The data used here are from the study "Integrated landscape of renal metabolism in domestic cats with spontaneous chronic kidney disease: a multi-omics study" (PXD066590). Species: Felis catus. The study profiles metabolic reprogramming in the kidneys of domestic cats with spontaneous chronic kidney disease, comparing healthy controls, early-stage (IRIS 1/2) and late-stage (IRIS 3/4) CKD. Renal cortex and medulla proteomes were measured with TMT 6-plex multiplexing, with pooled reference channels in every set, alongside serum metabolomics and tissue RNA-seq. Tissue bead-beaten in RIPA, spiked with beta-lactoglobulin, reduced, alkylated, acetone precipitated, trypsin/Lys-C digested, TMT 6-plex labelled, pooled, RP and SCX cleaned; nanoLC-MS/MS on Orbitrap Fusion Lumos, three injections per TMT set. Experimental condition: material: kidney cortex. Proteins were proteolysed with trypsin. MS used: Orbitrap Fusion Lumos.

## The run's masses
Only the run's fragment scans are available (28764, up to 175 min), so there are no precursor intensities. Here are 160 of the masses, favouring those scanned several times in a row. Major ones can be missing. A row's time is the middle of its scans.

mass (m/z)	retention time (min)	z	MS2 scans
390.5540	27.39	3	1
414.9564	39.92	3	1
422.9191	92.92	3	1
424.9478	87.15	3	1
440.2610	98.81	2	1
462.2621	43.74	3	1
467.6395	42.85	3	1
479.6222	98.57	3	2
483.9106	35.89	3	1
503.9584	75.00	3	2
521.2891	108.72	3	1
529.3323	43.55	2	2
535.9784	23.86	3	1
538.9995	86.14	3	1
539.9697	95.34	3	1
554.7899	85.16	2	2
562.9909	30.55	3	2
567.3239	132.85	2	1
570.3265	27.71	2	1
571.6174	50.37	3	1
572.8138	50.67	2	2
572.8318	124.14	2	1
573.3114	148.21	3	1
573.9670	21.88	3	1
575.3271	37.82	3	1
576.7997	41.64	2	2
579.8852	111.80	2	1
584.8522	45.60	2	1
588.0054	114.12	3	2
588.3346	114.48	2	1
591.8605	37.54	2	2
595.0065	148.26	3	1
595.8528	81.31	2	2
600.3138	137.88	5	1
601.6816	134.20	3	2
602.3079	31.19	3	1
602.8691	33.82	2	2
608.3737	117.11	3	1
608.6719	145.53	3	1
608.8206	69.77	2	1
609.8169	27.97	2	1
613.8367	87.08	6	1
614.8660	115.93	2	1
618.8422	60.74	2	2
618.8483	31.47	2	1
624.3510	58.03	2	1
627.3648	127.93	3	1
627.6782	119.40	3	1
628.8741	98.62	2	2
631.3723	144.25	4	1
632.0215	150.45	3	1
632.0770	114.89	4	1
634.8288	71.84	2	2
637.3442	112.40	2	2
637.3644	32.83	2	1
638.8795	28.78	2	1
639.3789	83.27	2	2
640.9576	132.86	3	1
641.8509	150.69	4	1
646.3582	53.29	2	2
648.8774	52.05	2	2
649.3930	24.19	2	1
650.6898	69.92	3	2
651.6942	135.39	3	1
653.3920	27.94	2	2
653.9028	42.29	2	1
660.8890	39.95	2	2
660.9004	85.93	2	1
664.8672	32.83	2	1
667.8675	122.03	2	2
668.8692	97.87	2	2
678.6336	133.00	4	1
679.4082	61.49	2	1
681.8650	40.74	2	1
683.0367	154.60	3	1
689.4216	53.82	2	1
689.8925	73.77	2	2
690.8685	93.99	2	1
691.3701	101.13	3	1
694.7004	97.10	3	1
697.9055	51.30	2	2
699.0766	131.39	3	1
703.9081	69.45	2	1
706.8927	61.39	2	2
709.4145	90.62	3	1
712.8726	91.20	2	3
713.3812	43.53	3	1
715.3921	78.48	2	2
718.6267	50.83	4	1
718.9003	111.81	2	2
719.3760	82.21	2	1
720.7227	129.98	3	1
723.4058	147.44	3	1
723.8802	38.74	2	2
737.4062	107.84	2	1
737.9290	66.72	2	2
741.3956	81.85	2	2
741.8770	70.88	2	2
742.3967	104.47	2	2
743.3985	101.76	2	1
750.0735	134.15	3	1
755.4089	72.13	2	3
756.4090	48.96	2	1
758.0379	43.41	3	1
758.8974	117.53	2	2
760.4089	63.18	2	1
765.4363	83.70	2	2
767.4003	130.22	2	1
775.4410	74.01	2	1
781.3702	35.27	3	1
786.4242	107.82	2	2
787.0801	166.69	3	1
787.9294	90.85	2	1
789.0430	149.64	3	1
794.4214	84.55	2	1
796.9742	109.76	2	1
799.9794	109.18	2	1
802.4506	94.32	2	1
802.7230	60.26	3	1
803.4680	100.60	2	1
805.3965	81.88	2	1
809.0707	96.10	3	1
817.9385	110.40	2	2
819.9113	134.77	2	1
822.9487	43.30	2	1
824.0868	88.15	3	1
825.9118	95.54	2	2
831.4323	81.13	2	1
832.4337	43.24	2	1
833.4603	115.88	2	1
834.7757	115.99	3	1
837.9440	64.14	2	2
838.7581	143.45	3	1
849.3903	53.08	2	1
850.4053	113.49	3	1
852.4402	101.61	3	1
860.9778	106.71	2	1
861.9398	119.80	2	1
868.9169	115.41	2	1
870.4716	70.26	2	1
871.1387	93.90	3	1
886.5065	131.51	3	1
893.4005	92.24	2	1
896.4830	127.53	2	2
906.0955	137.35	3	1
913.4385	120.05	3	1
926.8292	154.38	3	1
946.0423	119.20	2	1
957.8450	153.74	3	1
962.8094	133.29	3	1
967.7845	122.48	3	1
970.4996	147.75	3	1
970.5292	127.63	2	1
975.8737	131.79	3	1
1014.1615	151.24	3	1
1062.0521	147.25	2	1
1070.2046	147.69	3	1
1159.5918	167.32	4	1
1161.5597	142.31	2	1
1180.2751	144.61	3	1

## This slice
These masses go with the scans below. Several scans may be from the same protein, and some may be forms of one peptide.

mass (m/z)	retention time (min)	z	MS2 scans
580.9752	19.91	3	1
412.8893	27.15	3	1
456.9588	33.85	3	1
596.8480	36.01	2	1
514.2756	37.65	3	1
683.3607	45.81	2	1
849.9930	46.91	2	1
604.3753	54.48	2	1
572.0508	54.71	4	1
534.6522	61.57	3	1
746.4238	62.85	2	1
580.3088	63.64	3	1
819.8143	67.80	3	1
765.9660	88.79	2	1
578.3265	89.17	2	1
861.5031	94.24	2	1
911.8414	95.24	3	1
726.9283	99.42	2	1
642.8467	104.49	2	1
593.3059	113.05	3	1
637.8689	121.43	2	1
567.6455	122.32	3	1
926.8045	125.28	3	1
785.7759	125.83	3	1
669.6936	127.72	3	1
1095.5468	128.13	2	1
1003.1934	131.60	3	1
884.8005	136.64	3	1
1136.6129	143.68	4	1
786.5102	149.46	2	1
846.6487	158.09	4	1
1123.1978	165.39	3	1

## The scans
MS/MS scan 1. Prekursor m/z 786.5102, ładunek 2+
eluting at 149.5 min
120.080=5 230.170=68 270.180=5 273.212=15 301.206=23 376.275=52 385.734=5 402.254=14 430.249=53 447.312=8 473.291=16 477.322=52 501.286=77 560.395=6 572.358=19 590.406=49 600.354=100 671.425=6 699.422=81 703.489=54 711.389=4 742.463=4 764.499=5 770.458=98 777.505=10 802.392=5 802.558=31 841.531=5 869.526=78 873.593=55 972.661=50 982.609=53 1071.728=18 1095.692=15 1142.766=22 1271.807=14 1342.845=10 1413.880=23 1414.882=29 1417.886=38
Assigned peaks: 376.275 y1; 477.322 y2; 590.406 y3; 703.489 y4; 802.558 y5; 873.593 y6; 972.661 y7; 1071.728 y8; 1142.766 y9; 1271.807 y10; 301.206 b1; 430.249 b2; 501.286 b3; 600.354 b4; 699.422 b5; 770.458 b6; 869.526 b7; 982.609 b8; 1095.692 b9; 273.212 a1; 402.254 a2; 473.291 a3; 572.358 a4; 671.425 a5; 742.463 a6; 841.531 a7; 777.505 precursor-H2O^2+; 270.180 int. AVV; 230.170 tag ion
Likeliest peptide: [TMT6plex]-AEAVVAVLLTK[TMT6plex] (99%)
From: Fatty acid synthase (FASN, A0ABI7YDG3)

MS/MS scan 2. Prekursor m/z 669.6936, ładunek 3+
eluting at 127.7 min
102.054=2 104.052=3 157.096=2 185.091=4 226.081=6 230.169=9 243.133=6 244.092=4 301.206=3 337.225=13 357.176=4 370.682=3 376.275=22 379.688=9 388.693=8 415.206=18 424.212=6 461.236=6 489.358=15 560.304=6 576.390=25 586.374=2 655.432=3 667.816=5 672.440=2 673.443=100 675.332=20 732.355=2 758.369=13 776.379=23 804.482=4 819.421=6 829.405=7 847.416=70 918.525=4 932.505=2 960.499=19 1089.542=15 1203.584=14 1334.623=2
Assigned peaks: 376.275 y1; 489.358 y2; 576.390 y3; 673.443 y4; 337.225 y4^2+; 804.482 y5; 918.525 y6; 301.206 b1; 461.236 b2; 560.304 b3; 675.332 b4; 776.379 b5; 847.416 b6; 960.499 b7; 1089.542 b8; 1203.584 b9; 1334.623 b10; 655.432 y4-H2O; 758.369 b5-H2O; 829.405 b6-H2O; 819.421 a6; 932.505 a7; 157.096 int. PS-CO; 185.091 int. PS; 226.081 int. EN-H2O; 243.133 int. LE; 244.092 int. EN; 357.176 int. LEN; 102.054 imm(E); 104.052 imm(M); 230.169 tag ion
Likeliest peptide: [TMT6plex]-AC[Carbamidomethyl]VDTALENMPSLK[TMT6plex] (99%)
From: Fatty acid synthase (FASN, A0ABI7YDG3)

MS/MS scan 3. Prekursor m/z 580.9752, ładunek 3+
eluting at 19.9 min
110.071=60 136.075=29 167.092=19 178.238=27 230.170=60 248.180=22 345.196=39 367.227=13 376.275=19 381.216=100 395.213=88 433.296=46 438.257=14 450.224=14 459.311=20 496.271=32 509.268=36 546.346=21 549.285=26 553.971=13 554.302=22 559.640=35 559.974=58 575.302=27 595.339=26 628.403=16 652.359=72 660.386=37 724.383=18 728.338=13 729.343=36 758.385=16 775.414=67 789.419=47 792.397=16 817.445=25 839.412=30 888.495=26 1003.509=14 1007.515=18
Assigned peaks: 376.275 y1; 724.383 y4; 839.412 y5; 367.227 b1; 496.271 b2; 595.339 b3; 652.359 b4; 789.419 b5; 395.213 b5^2+; 509.268 b7^2+; 459.311 y2-CH4SO; 546.346 y3-CH4SO; 660.386 y4-CH4SO; 775.414 y5-CH4SO; 888.495 y6-CH4SO; 559.640 precursor-CH4SO^3+; 575.302 precursor-NH3^3+; 110.071 imm(H); 230.170 tag ion; 559.974 precursor-CH4SO^3+ isotope
Likeliest peptide: [TMT6plex]-HEVGHIDNSM[Oxidation]K[TMT6plex] (99%)
From: Endoplasmic reticulum-Golgi intermediate compartment protein (ERGIC1, A0ABI7YZG3)

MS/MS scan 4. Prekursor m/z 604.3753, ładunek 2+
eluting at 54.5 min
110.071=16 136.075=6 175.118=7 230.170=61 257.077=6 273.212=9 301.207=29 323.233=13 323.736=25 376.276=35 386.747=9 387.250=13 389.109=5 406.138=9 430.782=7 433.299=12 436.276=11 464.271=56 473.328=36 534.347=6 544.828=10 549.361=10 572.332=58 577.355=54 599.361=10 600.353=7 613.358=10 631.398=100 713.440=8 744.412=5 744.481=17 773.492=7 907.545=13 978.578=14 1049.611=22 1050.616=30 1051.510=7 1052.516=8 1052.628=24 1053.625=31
Assigned peaks: 376.276 y1; 433.299 y2; 534.347 y3; 631.398 y4; 744.481 y5; 907.545 y6; 301.207 b1; 464.271 b2; 577.355 b3; 273.212 a1; 436.276 a2; 549.361 a3; 136.075 imm(Y); 230.170 tag ion
Likeliest peptide: [TMT6plex]-AYLPTGK[TMT6plex] (99%)
From: Ubiquitin-like-conjugating enzyme ATG3 (ATG3, A0ABI7X8A8)

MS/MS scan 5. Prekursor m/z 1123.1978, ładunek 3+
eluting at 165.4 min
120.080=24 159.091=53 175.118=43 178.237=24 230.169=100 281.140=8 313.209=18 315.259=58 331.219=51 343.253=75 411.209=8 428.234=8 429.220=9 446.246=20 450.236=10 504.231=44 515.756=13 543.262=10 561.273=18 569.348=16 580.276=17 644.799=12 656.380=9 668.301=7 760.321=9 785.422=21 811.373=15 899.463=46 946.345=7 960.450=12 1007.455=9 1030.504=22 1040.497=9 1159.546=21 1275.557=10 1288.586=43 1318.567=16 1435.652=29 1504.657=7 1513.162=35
Assigned peaks: 175.118 y1; 331.219 y2; 446.246 y3; 561.273 y4; 281.140 y4^2+; 1007.455 y8; 504.231 y8^2+; 668.301 y12^2+; 1040.497 y18^2+; 1513.162 y26^2+; 343.253 b1; 569.348 b3; 656.380 b4; 785.422 b5; 899.463 b6; 1030.504 b7; 1159.546 b8; 1288.586 b9; 1435.652 b10; 313.209 y2-H2O; 428.234 y3-H2O; 429.220 y3-NH3; 543.262 y4-H2O; 760.321 y6-NH3; 1318.567 y12-NH3; 1504.657 y26-NH3^2+; 315.259 a1; 120.080 imm(F); 159.091 imm(W); 230.169 tag ion
Likeliest peptide: [TMT6plex]-LPESENMEEFWANLIGGVDMVTDDDRR (99%)
From: Fatty acid synthase (FASN, A0ABI7YDG3)

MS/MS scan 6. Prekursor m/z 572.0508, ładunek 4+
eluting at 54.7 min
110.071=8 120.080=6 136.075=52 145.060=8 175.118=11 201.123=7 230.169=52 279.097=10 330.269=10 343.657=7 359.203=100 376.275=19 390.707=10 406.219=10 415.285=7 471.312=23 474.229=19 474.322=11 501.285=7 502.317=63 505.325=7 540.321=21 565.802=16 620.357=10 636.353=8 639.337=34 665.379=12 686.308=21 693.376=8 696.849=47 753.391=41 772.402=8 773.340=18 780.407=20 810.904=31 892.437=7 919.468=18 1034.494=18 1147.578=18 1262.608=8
Assigned peaks: 175.118 y1; 359.203 y3; 474.229 y4; 686.308 y6; 343.657 y6^2+; 773.340 y7; 565.802 y8^2+; 639.337 y9^2+; 696.849 y10^2+; 753.391 y11^2+; 810.904 y12^2+; 892.437 y13^2+; 145.060 b2; 502.317 b3; 665.379 b4; 780.407 b5; 390.707 b5^2+; 474.322 a3; 279.097 int. YD; 415.285 int. GK[TMT6plex]; 620.357 int. DFK[TMT6plex]; 636.353 int. K[TMT6plex]YD; 693.376 int. GK[TMT6plex]YD; 120.080 imm(F); 136.075 imm(Y); 230.169 tag ion
Likeliest peptide: SGK[TMT6plex]YDLDFK[TMT6plex]SPDDPSR (99%)
From: phosphopyruvate hydratase (ENO1, A0ABI8AHC4)

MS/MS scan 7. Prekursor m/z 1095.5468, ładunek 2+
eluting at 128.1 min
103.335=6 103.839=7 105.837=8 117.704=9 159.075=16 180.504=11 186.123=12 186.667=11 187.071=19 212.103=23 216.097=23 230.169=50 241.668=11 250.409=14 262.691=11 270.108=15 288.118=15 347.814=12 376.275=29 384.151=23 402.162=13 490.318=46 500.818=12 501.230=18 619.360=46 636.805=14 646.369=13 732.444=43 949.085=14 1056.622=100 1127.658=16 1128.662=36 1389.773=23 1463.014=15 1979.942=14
Assigned peaks: 376.275 y1; 490.318 y2; 619.360 y3; 732.444 y4; 1056.622 y7; 1127.658 y8; 187.071 b2; 288.118 b3; 402.162 b4; 501.230 b5; 270.108 b3-H2O; 384.151 b4-H2O; 159.075 a2; 212.103 int. PN; 216.097 int. TN; 230.169 tag ion
Likeliest peptide: DATNVGDEGGFAPNILENK[TMT6plex] (99%)
From: phosphopyruvate hydratase (ENO1, A0ABI8AHC4)

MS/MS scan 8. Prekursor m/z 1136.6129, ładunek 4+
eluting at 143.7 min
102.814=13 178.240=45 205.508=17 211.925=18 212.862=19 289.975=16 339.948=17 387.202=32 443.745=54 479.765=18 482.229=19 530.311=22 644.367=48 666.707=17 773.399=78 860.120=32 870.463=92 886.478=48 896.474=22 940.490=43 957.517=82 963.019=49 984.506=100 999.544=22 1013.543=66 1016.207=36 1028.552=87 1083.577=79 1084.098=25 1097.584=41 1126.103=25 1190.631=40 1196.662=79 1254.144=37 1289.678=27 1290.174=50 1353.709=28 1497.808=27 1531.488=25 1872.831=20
Assigned peaks: 870.463 y8; 984.506 y9; 1083.577 y10; 1196.662 y11; 1497.808 y14; 530.311 b4; 773.399 b6; 886.478 b7; 957.517 b8; 1028.552 b9; 963.019 b15^2+; 1013.543 b16^2+; 1097.584 b18^2+; 1126.103 b19^2+; 1254.144 b21^2+; 1289.678 b22^2+; 1353.709 b23^2+; 940.490 b8-NH3; 1290.174 b22^2+ isotope
Likeliest peptide: [TMT6plex]-AGTANELAAPTPK[TMT6plex]EDTPAGQQAQLNLSTLLVNPEGPTLTR (90%)
From: Fatty acid synthase (FASN, A0ABI7YDG3)

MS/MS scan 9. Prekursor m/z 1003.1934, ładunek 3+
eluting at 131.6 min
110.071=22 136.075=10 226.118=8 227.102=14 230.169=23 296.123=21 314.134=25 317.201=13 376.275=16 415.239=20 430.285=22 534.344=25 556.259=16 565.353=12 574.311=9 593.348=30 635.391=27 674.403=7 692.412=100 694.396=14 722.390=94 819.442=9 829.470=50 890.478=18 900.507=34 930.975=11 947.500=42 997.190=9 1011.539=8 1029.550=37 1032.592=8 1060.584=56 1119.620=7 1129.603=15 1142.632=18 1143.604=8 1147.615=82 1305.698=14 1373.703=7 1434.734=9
Assigned peaks: 376.275 y1; 534.344 y3; 635.391 y4; 692.412 y5; 829.470 y6; 415.239 y6^2+; 900.507 y7; 1029.550 y8; 1142.632 y9; 1305.698 y10; 1434.734 y11; 930.975 y15^2+; 317.201 b1; 430.285 b2; 593.348 b3; 722.390 b4; 819.442 b5; 890.478 b6; 947.500 b7; 1060.584 b8; 1147.615 b9; 1373.703 b11; 674.403 y5-H2O; 1011.539 y8-H2O; 1129.603 b9-H2O; 565.353 a3; 694.396 a4; 1032.592 a8; 1119.620 a9; 997.190 precursor-H2O^3+; 226.118 int. PAG; 227.102 int. EP; 296.123 int. SPE-H2O; 314.134 int. SPE; 556.259 int. PESLE; 110.071 imm(H); 136.075 imm(Y); 230.169 tag ion
Likeliest peptide: [TMT6plex]-SLYEPAGLSPESLEYIEAHGTGTK[TMT6plex] (99%)
From: Fatty acid synthase (FASN, A0ABI7YDG3)

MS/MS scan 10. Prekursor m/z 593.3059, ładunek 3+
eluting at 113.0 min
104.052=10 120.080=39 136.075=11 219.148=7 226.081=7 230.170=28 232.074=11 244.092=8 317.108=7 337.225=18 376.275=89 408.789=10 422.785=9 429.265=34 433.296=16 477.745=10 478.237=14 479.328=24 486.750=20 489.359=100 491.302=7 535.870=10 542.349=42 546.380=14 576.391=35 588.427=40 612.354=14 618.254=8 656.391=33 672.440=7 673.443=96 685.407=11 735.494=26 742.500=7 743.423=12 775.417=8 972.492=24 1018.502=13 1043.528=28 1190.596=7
Compared with scan 2, this peptide measures about 229.16 Da lighter. Shared peaks include scan 2's y1, y2, y3, y4 and y4^2+. Shifted by that mass: that scan's b2 to 232.074, b6 to 618.254.
Assigned peaks: 376.275 y1; 489.359 y2; 576.391 y3; 673.443 y4; 337.225 y4^2+; 232.074 b2; 618.254 b6; 226.081 int. EN-H2O; 244.092 int. EN; 104.052 imm(M); 230.170 tag ion
Likeliest peptide: AC[Carbamidomethyl]VDTALENMPSLK[TMT6plex] (90%)
From: Fatty acid synthase (FASN, A0ABI7YDG3)

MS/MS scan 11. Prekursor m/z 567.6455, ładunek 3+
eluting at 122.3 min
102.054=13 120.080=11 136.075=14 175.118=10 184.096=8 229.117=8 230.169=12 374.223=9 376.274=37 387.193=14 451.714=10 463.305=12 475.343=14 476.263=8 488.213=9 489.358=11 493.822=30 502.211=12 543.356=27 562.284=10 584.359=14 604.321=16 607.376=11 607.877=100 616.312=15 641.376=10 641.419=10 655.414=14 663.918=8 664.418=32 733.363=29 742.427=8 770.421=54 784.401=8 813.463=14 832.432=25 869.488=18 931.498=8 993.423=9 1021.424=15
Assigned peaks: 175.118 y1; 476.263 y4; 604.321 y5; 733.363 y6; 832.432 y7; 931.498 y8; 374.223 b2; 584.359 b4; 641.376 b5; 770.421 b6; 869.488 b7; 742.427 a6; 102.054 imm(E); 230.169 tag ion
Likeliest peptide: [TMT6plex]-GSPLGEVVEQGIMR (99%)
From: Small ribosomal subunit protein mS29 (DAP3, A0ABI7WXA9)

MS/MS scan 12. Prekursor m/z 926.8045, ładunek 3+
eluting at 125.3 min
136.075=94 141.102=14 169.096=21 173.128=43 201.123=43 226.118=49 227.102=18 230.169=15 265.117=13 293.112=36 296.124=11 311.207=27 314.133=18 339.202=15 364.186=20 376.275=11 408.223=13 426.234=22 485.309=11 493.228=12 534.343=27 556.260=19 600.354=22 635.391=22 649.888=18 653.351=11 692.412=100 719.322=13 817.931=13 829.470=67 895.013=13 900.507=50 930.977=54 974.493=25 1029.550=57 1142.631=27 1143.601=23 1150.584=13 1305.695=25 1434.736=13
Relative to scan 9, the neutral mass is about 229.17 Da lighter. Recurring here: scan 9's y5, y6, y7, y8, y9, y10, y11 and y15^2+. Moved by the same mass: that scan's b2 to 201.123, b3 to 364.186, b4 to 493.228.
Assigned peaks: 376.275 y1; 534.343 y3; 635.391 y4; 692.412 y5; 829.470 y6; 900.507 y7; 1029.550 y8; 1142.631 y9; 1305.695 y10; 653.351 y10^2+; 1434.736 y11; 817.931 y13^2+; 930.977 y15^2+; 974.493 y16^2+; 1143.601 y20^2+; 201.123 b2; 364.186 b3; 493.228 b4; 173.128 a2; 141.102 int. PA-CO; 169.096 int. PA; 226.118 int. PAG; 227.102 int. EP; 265.117 int. YE-CO; 293.112 int. YE; 296.124 int. SPE-H2O; 314.133 int. SPE; 339.202 int. PAGL; 426.234 int. PAGLS; 556.260 int. PESLE; 719.322 int. PESLEY; 136.075 imm(Y); 230.169 tag ion
Likeliest peptide: SLYEPAGLSPESLEYIEAHGTGTK[TMT6plex] (99%)
From: Fatty acid synthase (FASN, A0ABI7YDG3)

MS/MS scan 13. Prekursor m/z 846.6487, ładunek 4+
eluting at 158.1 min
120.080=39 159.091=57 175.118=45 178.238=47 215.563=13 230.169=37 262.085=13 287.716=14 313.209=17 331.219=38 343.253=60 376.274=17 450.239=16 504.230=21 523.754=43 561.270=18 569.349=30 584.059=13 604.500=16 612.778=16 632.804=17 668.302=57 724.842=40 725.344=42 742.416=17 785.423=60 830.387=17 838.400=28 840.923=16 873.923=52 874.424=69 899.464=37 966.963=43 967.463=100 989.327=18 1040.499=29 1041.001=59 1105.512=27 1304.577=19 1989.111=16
Relative to scan 5, the neutral mass is about 15.99 Da heavier. Shared peaks include that scan's b5, b6, y1, y2, y4, y8^2+, y12^2+ and y18^2+. Moved by the same mass: scan 5's b9 to 1304.577.
Assigned peaks: 175.118 y1; 331.219 y2; 561.270 y4; 504.230 y8^2+; 668.302 y12^2+; 724.842 y13^2+; 838.400 y15^2+; 873.923 y16^2+; 966.963 y17^2+; 1040.499 y18^2+; 343.253 b1; 569.349 b3; 785.423 b5; 899.464 b6; 1304.577 b9; 313.209 y2-H2O; 262.085 int. NM[Oxidation]; 120.080 imm(F); 159.091 imm(W); 230.169 tag ion; 725.344 y13^2+ isotope; 874.424 y16^2+ isotope; 1041.001 y18^2+ isotope
Likeliest peptide: [TMT6plex]-LPESENM[Oxidation]EEFWANLIGGVDMVTDDDRR (99%)
From: Fatty acid synthase (FASN, A0ABI7YDG3)

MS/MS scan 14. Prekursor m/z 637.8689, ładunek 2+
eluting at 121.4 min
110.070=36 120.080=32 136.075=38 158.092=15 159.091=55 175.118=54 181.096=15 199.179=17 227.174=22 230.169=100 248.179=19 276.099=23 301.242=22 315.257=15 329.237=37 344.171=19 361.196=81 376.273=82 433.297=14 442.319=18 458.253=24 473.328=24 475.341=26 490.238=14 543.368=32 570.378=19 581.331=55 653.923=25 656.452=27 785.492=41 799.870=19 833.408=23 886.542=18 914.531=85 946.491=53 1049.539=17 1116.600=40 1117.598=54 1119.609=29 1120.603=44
Assigned peaks: 175.118 y1; 361.196 y2; 490.238 y3; 833.408 y6; 946.491 y7; 329.237 b1; 442.319 b2; 543.368 b3; 656.452 b4; 785.492 b5; 914.531 b6; 158.092 y1-NH3; 344.171 y2-NH3; 301.242 a1; 886.542 a6; 159.091 imm(W); 230.169 tag ion
Likeliest peptide: [TMT6plex]-VLTLEEWR (99%)
From: Thiopurine S-methyltransferase (TPMT, Q6EIC1)

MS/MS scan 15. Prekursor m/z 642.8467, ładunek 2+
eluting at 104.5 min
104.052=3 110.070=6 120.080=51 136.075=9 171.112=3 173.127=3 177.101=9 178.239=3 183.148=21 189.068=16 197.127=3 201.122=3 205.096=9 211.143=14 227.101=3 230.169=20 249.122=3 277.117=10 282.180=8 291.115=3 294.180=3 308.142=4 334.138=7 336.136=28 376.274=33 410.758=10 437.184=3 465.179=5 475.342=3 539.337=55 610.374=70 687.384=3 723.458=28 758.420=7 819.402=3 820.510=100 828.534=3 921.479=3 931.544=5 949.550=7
Assigned peaks: 376.274 y1; 539.337 y2; 610.374 y3; 723.458 y4; 820.510 y5; 410.758 y5^2+; 949.550 y6; 189.068 b2; 336.136 b3; 465.179 b4; 931.544 y6-H2O; 308.142 a3; 437.184 a4; 177.101 int. GF-CO; 183.148 int. PL-CO; 205.096 int. GF; 211.143 int. PL; 227.101 int. EP; 249.122 int. FE-CO; 277.117 int. FE; 282.180 int. PLA; 334.138 int. GFE; 104.052 imm(M); 120.080 imm(F); 136.075 imm(Y); 230.169 tag ion
Likeliest peptide: MGFEPLAYK[TMT6plex] (99%)
From: 4-hydroxyphenylpyruvate dioxygenase (HPD, A0ABI7Z1G3)

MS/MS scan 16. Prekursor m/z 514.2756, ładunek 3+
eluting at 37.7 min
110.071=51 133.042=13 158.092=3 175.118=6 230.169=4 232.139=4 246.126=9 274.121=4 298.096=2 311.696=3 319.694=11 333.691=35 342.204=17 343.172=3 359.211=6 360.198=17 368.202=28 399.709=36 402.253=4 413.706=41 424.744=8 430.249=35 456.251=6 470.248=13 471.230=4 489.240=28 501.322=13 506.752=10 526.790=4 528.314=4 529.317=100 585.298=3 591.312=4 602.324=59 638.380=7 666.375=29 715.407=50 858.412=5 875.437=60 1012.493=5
Assigned peaks: 175.118 y1; 232.139 y2; 360.198 y3; 489.240 y4; 602.324 y5; 715.407 y6; 875.437 y7; 1012.493 y8; 506.752 y8^2+; 359.211 b1; 430.249 b2; 529.317 b3; 666.375 b4; 333.691 b4^2+; 413.706 b5^2+; 470.248 b6^2+; 526.790 b7^2+; 591.312 b8^2+; 158.092 y1-NH3; 343.172 y3-NH3; 471.230 y4-H2O; 585.298 y5-NH3; 858.412 y7-NH3; 402.253 a2; 501.322 a3; 638.380 a4; 246.126 int. C[Carbamidomethyl]L-CO; 274.121 int. C[Carbamidomethyl]L; 298.096 int. HC[Carbamidomethyl]; 110.071 imm(H); 133.042 imm(C(cam)); 230.169 tag ion
Likeliest peptide: [TMT6plex]-EAVHC[Carbamidomethyl]LLEQGR (99%)
From: Fatty acid synthase (FASN, A0ABI7YDG3)

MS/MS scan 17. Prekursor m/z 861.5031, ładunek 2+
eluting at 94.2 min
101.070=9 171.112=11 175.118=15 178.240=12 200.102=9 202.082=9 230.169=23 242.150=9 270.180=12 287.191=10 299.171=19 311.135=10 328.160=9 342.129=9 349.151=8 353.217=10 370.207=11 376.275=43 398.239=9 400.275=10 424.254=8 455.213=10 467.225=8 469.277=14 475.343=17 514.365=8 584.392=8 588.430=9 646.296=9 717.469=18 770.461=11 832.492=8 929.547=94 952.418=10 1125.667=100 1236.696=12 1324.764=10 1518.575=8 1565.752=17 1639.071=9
Assigned peaks: 376.275 y1; 475.343 y2; 588.430 y3; 717.469 y4; 832.492 y5; 929.547 y6; 1125.667 y8; 1324.764 y10; 270.180 b3; 398.239 b4; 469.277 b5; 1236.696 y9-NH3; 171.112 int. GL; 200.102 int. QA; 242.150 int. LQ; 299.171 int. GLQ; 328.160 int. QAQ; 342.129 int. PDE; 370.207 int. GLQA; 455.213 int. PDEI; 101.070 imm(Q); 230.169 tag ion
Likeliest peptide: VGLQAQPVPDEIVK[TMT6plex] (99%)
From: Ankyrin 3 (ANK3, A0ABI7YNX8)

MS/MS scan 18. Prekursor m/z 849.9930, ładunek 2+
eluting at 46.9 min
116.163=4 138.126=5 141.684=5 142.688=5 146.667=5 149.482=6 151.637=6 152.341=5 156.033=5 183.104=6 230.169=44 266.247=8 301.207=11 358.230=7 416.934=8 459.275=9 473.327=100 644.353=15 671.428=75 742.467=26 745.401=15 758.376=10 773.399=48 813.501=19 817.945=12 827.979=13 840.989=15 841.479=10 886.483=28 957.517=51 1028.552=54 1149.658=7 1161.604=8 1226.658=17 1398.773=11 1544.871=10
Relative to scan 8, the neutral mass is about 2844.45 Da lighter. Shared peaks include that scan's b6, b7, b8 and b9.
Assigned peaks: 473.327 y2; 671.428 y4; 742.467 y5; 813.501 y6; 1398.773 y12; 301.207 b1; 358.230 b2; 459.275 b3; 644.353 b5; 773.399 b6; 886.483 b7; 957.517 b8; 1028.552 b9; 1226.658 b11; 745.401 a6; 840.989 precursor-H2O^2+; 841.479 precursor-NH3^2+; 230.169 tag ion
Likeliest peptide: [TMT6plex]-AGTANELAAPTPK[TMT6plex] (99%)
From: Fatty acid synthase (FASN, A0ABI7YDG3)

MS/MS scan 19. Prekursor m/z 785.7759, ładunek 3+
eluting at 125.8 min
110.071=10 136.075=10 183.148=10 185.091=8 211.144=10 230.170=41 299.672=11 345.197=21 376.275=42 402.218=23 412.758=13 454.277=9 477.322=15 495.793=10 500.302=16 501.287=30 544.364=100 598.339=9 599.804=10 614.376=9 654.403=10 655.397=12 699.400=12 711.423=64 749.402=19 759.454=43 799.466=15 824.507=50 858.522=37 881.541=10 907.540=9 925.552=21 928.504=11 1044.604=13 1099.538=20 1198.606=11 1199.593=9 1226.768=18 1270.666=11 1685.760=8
Assigned peaks: 376.275 y1; 544.364 y3; 759.454 y5; 858.522 y6; 402.218 b2; 501.287 b3; 598.339 b4; 711.423 b5; 824.507 b6; 925.552 b7; 1270.666 b10; 655.397 y4-NH3; 907.540 b7-H2O; 183.148 int. PI-CO; 211.144 int. PI; 230.170 tag ion
Likeliest peptide: [TMT6plex]-GDVPILTTEDNIVSQPAK[TMT6plex] (99%)
From: Metaxin (MTX3, A0ABI7YRI6)
Likely interfering peptide: [TMT6plex]-VGNPWDSNVLYGPLHTK[TMT6plex], charge 3, m/z 785.77; its peaks: 477.322 y2; 500.302 b3; 881.541 y6; 1044.604 y7; 1099.538 b8; 1198.606 b9

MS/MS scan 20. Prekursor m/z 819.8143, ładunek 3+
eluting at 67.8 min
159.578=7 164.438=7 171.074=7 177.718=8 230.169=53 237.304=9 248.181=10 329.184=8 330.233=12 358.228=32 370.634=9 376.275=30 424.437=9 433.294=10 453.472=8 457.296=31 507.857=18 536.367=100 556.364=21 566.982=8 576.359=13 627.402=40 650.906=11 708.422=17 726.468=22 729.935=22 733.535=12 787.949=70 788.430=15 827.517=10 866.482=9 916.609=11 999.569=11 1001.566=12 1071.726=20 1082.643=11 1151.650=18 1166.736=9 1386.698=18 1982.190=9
Assigned peaks: 376.275 y1; 733.535 y2; 507.857 y5^2+; 1071.726 y6; 536.367 y6^2+; 650.906 y8^2+; 729.935 y10^2+; 866.482 y13^2+; 358.228 b1; 457.296 b2; 556.364 b3; 627.402 b4; 726.468 b5; 827.517 b6; 999.569 b8; 1386.698 b12; 330.233 a1; 329.184 int. AVTG; 230.169 tag ion
Likeliest peptide: [TMT6plex]-QVVAVTGDGTNDGPALK[TMT6plex]K[TMT6plex] (99%)
From: Calcium-transporting ATPase (ATP2B3, A0ABI7VRQ7)

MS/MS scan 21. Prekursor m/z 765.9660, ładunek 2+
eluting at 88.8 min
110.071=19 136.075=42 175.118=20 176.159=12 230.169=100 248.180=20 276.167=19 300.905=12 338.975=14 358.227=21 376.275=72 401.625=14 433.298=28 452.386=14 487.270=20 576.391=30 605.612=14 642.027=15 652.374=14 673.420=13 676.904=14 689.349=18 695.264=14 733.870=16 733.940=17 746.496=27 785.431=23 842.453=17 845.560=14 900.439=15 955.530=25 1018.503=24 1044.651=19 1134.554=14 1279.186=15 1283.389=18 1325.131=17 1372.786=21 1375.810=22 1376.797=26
Assigned peaks: 376.275 y1; 576.391 y3; 746.496 y5; 1044.651 y9; 358.227 b1; 487.270 b2; 785.431 b6; 842.453 b7; 955.530 b8; 230.169 tag ion
Likeliest peptide: [TMT6plex]-QEAGGLGISIK[TMT6plex] (99%)
From: Syntrophin beta 2 (SNTB2, A0ABI7WBV6)

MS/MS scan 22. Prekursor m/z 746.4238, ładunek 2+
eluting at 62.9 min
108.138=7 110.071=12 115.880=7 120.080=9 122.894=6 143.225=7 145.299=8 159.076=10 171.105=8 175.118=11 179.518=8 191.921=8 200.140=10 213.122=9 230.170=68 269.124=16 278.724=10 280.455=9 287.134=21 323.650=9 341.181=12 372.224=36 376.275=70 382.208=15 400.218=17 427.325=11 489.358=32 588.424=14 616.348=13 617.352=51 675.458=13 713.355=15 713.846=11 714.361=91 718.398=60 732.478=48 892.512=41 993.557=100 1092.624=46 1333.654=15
Assigned peaks: 376.275 y1; 489.358 y2; 588.424 y3; 675.458 y4; 732.478 y5; 892.512 y6; 993.557 y7; 1092.624 y8; 159.076 b2; 287.134 b4; 400.218 b5; 269.124 b4-H2O; 382.208 b5-H2O; 372.224 a5; 230.170 tag ion
Likeliest peptide: TGAGLVTC[Carbamidomethyl]GSVLK[TMT6plex] (99%)
From: MIR domain-containing protein (SDF2L1, A0ABI8AK95)

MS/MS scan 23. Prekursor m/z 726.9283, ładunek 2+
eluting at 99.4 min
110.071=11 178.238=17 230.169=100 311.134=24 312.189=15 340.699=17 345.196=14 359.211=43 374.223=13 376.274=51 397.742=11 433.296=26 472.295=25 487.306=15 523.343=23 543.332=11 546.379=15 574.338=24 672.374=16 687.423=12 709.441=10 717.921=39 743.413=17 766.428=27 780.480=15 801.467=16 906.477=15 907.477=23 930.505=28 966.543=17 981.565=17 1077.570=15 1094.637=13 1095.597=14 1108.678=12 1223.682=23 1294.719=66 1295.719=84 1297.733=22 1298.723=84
Assigned peaks: 376.274 y1; 523.343 y2; 766.428 y4; 966.543 y6; 374.223 b2; 487.306 b3; 574.338 b4; 687.423 b5; 801.467 b6; 930.505 b7; 1077.570 b8; 717.921 precursor-H2O^2+; 230.169 tag ion
Likeliest peptide: [TMT6plex]-GSLSINEFK[TMT6plex] (95%)
From: S100/CaBP-9k-type calcium binding subdomain domain-containing protein (FKBP1B, A0ABI7WVN8)

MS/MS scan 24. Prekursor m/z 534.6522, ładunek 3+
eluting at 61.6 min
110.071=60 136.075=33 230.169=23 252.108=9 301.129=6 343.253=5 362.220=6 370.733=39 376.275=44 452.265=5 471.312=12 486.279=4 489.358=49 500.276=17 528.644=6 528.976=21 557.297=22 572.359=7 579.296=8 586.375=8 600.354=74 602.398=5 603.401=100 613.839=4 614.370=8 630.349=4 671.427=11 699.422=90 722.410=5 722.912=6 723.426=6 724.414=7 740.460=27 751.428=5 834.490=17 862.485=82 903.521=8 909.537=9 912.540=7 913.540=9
Assigned peaks: 376.275 y1; 489.358 y2; 603.401 y3; 740.460 y4; 370.733 y4^2+; 903.521 y5; 452.265 y5^2+; 630.349 y9^2+; 343.253 b1; 471.312 b3; 600.354 b4; 699.422 b5; 862.485 b6; 500.276 b7^2+; 557.297 b8^2+; 613.839 b9^2+; 586.375 y3-NH3; 362.220 y4-NH3^2+; 572.359 a4; 671.427 a5; 834.490 a6; 528.644 precursor-H2O^3+; 528.976 precursor-NH3^3+; 252.108 int. HN; 301.129 int. YH; 110.071 imm(H); 136.075 imm(Y); 230.169 tag ion
Likeliest peptide: [TMT6plex]-IGAEVYHNLK[TMT6plex] (99%)
From: phosphopyruvate hydratase (ENO1, A0ABI8AHC4)

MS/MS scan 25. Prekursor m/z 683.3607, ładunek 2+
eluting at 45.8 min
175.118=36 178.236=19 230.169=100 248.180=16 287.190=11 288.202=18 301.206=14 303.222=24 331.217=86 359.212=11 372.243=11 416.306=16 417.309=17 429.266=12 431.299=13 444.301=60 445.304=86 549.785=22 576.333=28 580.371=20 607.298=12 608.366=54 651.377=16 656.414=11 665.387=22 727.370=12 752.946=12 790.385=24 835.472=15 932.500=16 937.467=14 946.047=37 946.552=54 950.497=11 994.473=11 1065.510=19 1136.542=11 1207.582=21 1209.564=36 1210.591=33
Assigned peaks: 175.118 y1; 790.385 y7; 994.473 y9; 1065.510 y10; 301.206 b1; 372.243 b2; 429.266 b3; 576.333 b4; 932.500 b8; 230.169 tag ion
Likeliest peptide: [TMT6plex]-AAGFPTASVC[Carbamidomethyl]R (99%)
From: Hydroxylysine kinase (HYKK, A0ABI7XHB0)

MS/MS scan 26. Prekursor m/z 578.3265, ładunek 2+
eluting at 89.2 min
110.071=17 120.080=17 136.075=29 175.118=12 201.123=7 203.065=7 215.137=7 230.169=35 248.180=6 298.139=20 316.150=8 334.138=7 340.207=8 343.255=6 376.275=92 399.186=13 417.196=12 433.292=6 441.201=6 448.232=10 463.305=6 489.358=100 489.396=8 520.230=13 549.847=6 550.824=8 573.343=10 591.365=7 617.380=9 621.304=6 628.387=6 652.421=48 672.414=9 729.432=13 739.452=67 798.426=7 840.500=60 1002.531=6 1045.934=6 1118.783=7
Assigned peaks: 376.275 y1; 489.358 y2; 652.421 y3; 739.452 y4; 840.500 y5; 203.065 b2; 316.150 b3; 417.196 b4; 298.139 b3-H2O; 399.186 b4-H2O; 201.123 int. SI; 215.137 int. IT; 136.075 imm(Y); 230.169 tag ion
Likeliest peptide: DSITSYLK[TMT6plex] (99%)
From: Ankyrin 3 (ANK3, A0ABI7YNX8)

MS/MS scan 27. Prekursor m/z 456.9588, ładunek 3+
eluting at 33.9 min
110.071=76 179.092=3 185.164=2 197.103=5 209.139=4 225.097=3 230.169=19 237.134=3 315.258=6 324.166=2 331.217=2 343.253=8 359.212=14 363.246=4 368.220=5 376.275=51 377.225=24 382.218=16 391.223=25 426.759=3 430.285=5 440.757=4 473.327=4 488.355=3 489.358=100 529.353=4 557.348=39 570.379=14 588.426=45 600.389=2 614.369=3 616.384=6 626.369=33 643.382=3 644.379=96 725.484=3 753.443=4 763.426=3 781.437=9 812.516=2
Assigned peaks: 376.275 y1; 489.358 y2; 588.426 y3; 725.484 y4; 363.246 y4^2+; 812.516 y5; 359.212 b1; 557.348 b3; 644.379 b4; 781.437 b5; 391.223 b5^2+; 440.757 b6^2+; 626.369 b4-H2O; 763.426 b5-H2O; 382.218 b5-H2O^2+; 331.217 a1; 430.285 a2; 529.353 a3; 616.384 a4; 753.443 a5; 197.103 int. SH-CO; 209.139 int. HV-CO; 225.097 int. SH; 237.134 int. HV; 324.166 int. VSH; 110.071 imm(H); 230.169 tag ion
Likeliest peptide: [TMT6plex]-EVVSHVIK[TMT6plex] (99%)
From: 4-hydroxyphenylpyruvate dioxygenase (HPD, A0ABI7Z1G3)

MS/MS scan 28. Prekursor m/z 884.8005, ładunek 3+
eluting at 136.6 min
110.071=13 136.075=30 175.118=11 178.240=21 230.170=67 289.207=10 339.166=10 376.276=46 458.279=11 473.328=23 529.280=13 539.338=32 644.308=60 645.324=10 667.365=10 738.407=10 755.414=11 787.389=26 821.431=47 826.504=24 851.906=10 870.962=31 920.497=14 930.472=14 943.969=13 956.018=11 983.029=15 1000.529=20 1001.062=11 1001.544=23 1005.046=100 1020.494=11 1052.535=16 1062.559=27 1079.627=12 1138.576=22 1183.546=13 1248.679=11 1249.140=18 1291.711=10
Assigned peaks: 376.276 y1; 539.338 y2; 1079.627 y7; 1291.711 y9; 1005.046 y15^2+; 1062.559 y16^2+; 529.280 b3; 644.308 b4; 787.389 b12^2+; 851.906 b13^2+; 943.969 b15^2+; 289.207 a1; 136.075 imm(Y); 230.170 tag ion
Likeliest peptide: [TMT6plex]-SPDDPSRYITPDELANLYK[TMT6plex] (90%)
From: phosphopyruvate hydratase (ENO1, A0ABI8AHC4)

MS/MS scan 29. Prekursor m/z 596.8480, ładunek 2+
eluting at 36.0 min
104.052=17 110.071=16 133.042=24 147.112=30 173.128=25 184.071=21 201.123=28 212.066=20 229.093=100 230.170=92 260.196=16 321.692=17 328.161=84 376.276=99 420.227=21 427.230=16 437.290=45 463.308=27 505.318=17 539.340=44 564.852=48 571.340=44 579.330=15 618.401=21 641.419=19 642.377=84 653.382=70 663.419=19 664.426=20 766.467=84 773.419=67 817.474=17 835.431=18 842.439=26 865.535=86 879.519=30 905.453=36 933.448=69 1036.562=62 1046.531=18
Assigned peaks: 376.276 y1; 539.340 y2; 653.382 y3; 766.467 y4; 865.535 y5; 229.093 b2; 328.161 b3; 427.230 b4; 212.066 b2-NH3; 230.170 tag ion
Likeliest peptide: NNVVINYK[TMT6plex] (99%)
From: MPN domain-containing protein (PRPF8, A0ABI8AJX8)

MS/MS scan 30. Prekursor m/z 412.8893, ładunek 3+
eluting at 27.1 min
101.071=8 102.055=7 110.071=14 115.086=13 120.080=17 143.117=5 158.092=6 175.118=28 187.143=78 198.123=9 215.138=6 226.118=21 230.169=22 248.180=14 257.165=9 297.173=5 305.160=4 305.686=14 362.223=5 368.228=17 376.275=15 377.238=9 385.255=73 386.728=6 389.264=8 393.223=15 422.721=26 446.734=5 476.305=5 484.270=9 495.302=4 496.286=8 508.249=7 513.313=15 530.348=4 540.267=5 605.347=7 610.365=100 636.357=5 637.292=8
Assigned peaks: 175.118 y1; 393.223 y3; 508.249 y4; 637.292 y5; 446.734 y7^2+; 422.721 b5^2+; 158.092 y1-NH3; 305.160 y2-NH3; 484.270 b2-NH3; 102.055 imm(E); 120.080 imm(F); 230.169 tag ion
Likeliest peptide: [TMT6plex]-DRVEDAFR (99%)
From: Fatty acid synthase (FASN, A0ABI7YDG3)

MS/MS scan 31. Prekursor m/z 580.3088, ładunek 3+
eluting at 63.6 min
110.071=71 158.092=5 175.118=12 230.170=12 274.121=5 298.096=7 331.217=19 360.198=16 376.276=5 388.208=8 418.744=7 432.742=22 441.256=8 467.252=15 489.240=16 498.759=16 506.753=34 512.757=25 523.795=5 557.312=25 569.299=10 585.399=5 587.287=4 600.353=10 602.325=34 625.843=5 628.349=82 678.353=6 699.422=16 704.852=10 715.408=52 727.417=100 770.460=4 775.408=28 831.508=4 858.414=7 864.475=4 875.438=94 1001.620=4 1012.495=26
Against scan 16, the neutral mass is about 198.10 Da heavier. Recurring here: scan 16's y1, y3, y4, y5, y6, y7, y8 and y8^2+. Moved by the same mass, divided by the ion's charge: scan 16's b1 to 557.312 (b3 here), b2 to 628.349 (b4 here), b3 to 727.417 (b5 here), b4 to 864.475 (b6 here), b4^2+ to 432.742 (b6^2+ here).
Assigned peaks: 175.118 y1; 360.198 y3; 489.240 y4; 602.325 y5; 715.408 y6; 875.438 y7; 1012.495 y8; 506.753 y8^2+; 704.852 y12^2+; 331.217 b1; 557.312 b3; 628.349 b4; 727.417 b5; 864.475 b6; 432.742 b6^2+; 512.757 b7^2+; 569.299 b8^2+; 625.843 b9^2+; 158.092 y1-NH3; 858.414 y7-NH3; 600.353 a4; 699.422 a5; 274.121 int. C[Carbamidomethyl]L; 298.096 int. HC[Carbamidomethyl]; 110.071 imm(H); 230.170 tag ion
Likeliest peptide: [TMT6plex]-TPEAVHC[Carbamidomethyl]LLEQGR (99%)
From: Fatty acid synthase (FASN, A0ABI7YDG3)

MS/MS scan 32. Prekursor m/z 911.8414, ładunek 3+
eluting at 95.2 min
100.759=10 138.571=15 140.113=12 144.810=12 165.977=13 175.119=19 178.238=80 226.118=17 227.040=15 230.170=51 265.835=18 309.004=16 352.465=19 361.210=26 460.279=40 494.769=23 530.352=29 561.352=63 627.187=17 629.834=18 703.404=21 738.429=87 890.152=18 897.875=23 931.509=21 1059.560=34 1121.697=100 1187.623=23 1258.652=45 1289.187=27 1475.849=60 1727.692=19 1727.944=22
Assigned peaks: 175.119 y1; 1121.697 y8; 561.352 y8^2+; 1475.849 y11; 738.429 y11^2+; 361.210 b1; 460.279 b2; 703.404 b5; 931.509 b7; 1059.560 b9; 1187.623 b10; 1258.652 b11; 226.118 int. PQ; 230.170 tag ion
Likeliest peptide: [TMT6plex]-MVVSGLDGAQAPQEPPK[TMT6plex]QGLPR (90%)
From: Fatty acid synthase (FASN, A0ABI7YDG3)

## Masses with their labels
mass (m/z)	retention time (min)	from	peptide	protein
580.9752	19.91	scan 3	[TMT6plex]-HEVGHIDNSM[Oxidation]K[TMT6plex]	ERGIC1
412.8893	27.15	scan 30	[TMT6plex]-DRVEDAFR	FASN
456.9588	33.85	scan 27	[TMT6plex]-EVVSHVIK[TMT6plex]	HPD
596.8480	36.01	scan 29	NNVVINYK[TMT6plex]	PRPF8
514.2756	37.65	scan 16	[TMT6plex]-EAVHC[Carbamidomethyl]LLEQGR	FASN
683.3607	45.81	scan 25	[TMT6plex]-AAGFPTASVC[Carbamidomethyl]R	HYKK
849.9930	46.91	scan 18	[TMT6plex]-AGTANELAAPTPK[TMT6plex]	FASN
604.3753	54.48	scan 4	[TMT6plex]-AYLPTGK[TMT6plex]	ATG3
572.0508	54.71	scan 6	SGK[TMT6plex]YDLDFK[TMT6plex]SPDDPSR	ENO1
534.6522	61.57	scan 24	[TMT6plex]-IGAEVYHNLK[TMT6plex]	ENO1
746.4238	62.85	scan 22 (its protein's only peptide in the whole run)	TGAGLVTC[Carbamidomethyl]GSVLK[TMT6plex]	SDF2L1 (rests on one peptide)
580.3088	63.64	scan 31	[TMT6plex]-TPEAVHC[Carbamidomethyl]LLEQGR	FASN
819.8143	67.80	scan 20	[TMT6plex]-QVVAVTGDGTNDGPALK[TMT6plex]K[TMT6plex]	ATP2B3
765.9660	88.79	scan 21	[TMT6plex]-QEAGGLGISIK[TMT6plex]	SNTB2
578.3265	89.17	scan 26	DSITSYLK[TMT6plex]	ANK3
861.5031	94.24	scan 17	VGLQAQPVPDEIVK[TMT6plex]	ANK3
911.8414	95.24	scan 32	[TMT6plex]-MVVSGLDGAQAPQEPPK[TMT6plex]QGLPR	FASN
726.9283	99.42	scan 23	[TMT6plex]-GSLSINEFK[TMT6plex]	FKBP1B
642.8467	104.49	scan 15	MGFEPLAYK[TMT6plex]	HPD
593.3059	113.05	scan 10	AC[Carbamidomethyl]VDTALENMPSLK[TMT6plex]	FASN
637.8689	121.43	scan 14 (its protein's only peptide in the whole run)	[TMT6plex]-VLTLEEWR	TPMT (rests on one peptide)
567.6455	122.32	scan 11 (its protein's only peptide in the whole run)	[TMT6plex]-GSPLGEVVEQGIMR	DAP3 (rests on one peptide)
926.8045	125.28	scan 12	SLYEPAGLSPESLEYIEAHGTGTK[TMT6plex]	FASN
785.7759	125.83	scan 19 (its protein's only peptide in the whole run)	[TMT6plex]-GDVPILTTEDNIVSQPAK[TMT6plex]	MTX3 (rests on one peptide)
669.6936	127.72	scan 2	[TMT6plex]-AC[Carbamidomethyl]VDTALENMPSLK[TMT6plex]	FASN
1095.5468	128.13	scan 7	DATNVGDEGGFAPNILENK[TMT6plex]	ENO1
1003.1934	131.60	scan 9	[TMT6plex]-SLYEPAGLSPESLEYIEAHGTGTK[TMT6plex]	FASN
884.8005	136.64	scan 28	[TMT6plex]-SPDDPSRYITPDELANLYK[TMT6plex]	ENO1
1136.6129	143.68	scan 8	[TMT6plex]-AGTANELAAPTPK[TMT6plex]EDTPAGQQAQLNLSTLLVNPEGPTLTR	FASN
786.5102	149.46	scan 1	[TMT6plex]-AEAVVAVLLTK[TMT6plex]	FASN
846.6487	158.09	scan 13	[TMT6plex]-LPESENM[Oxidation]EEFWANLIGGVDMVTDDDRR	FASN
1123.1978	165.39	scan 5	[TMT6plex]-LPESENMEEFWANLIGGVDMVTDDDRR	FASN

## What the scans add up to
- Scans 1, 2, 5, 8, 9, 10, 12, 13, 16, 18, 30, 31 and 32: 10 peptides of Fatty acid synthase (FASN, A0ABI7YDG3). These scans cover residues 166-192, 378-388, 428-451, 583-595, 1314-1335, 1381-1394, 1989-1996 and 2350-2389 of its 2668 residues.
- Scans 6, 7, 24 and 28: 4 peptides of phosphopyruvate hydratase (ENO1, A0ABI8AHC4). These scans cover residues 184-193, 203-221 and 254-281 of its 438 residues.
- Scans 15 and 27: 2 peptides of 4-hydroxyphenylpyruvate dioxygenase (HPD, A0ABI7Z1G3). These scans cover residues 40-48 and 56-63 of its 393 residues.
- Scans 17 and 26: 2 peptides of Ankyrin 3 (ANK3, A0ABI7YNX8). These scans cover residues 1157-1170 and 1706-1713 of its 1849 residues.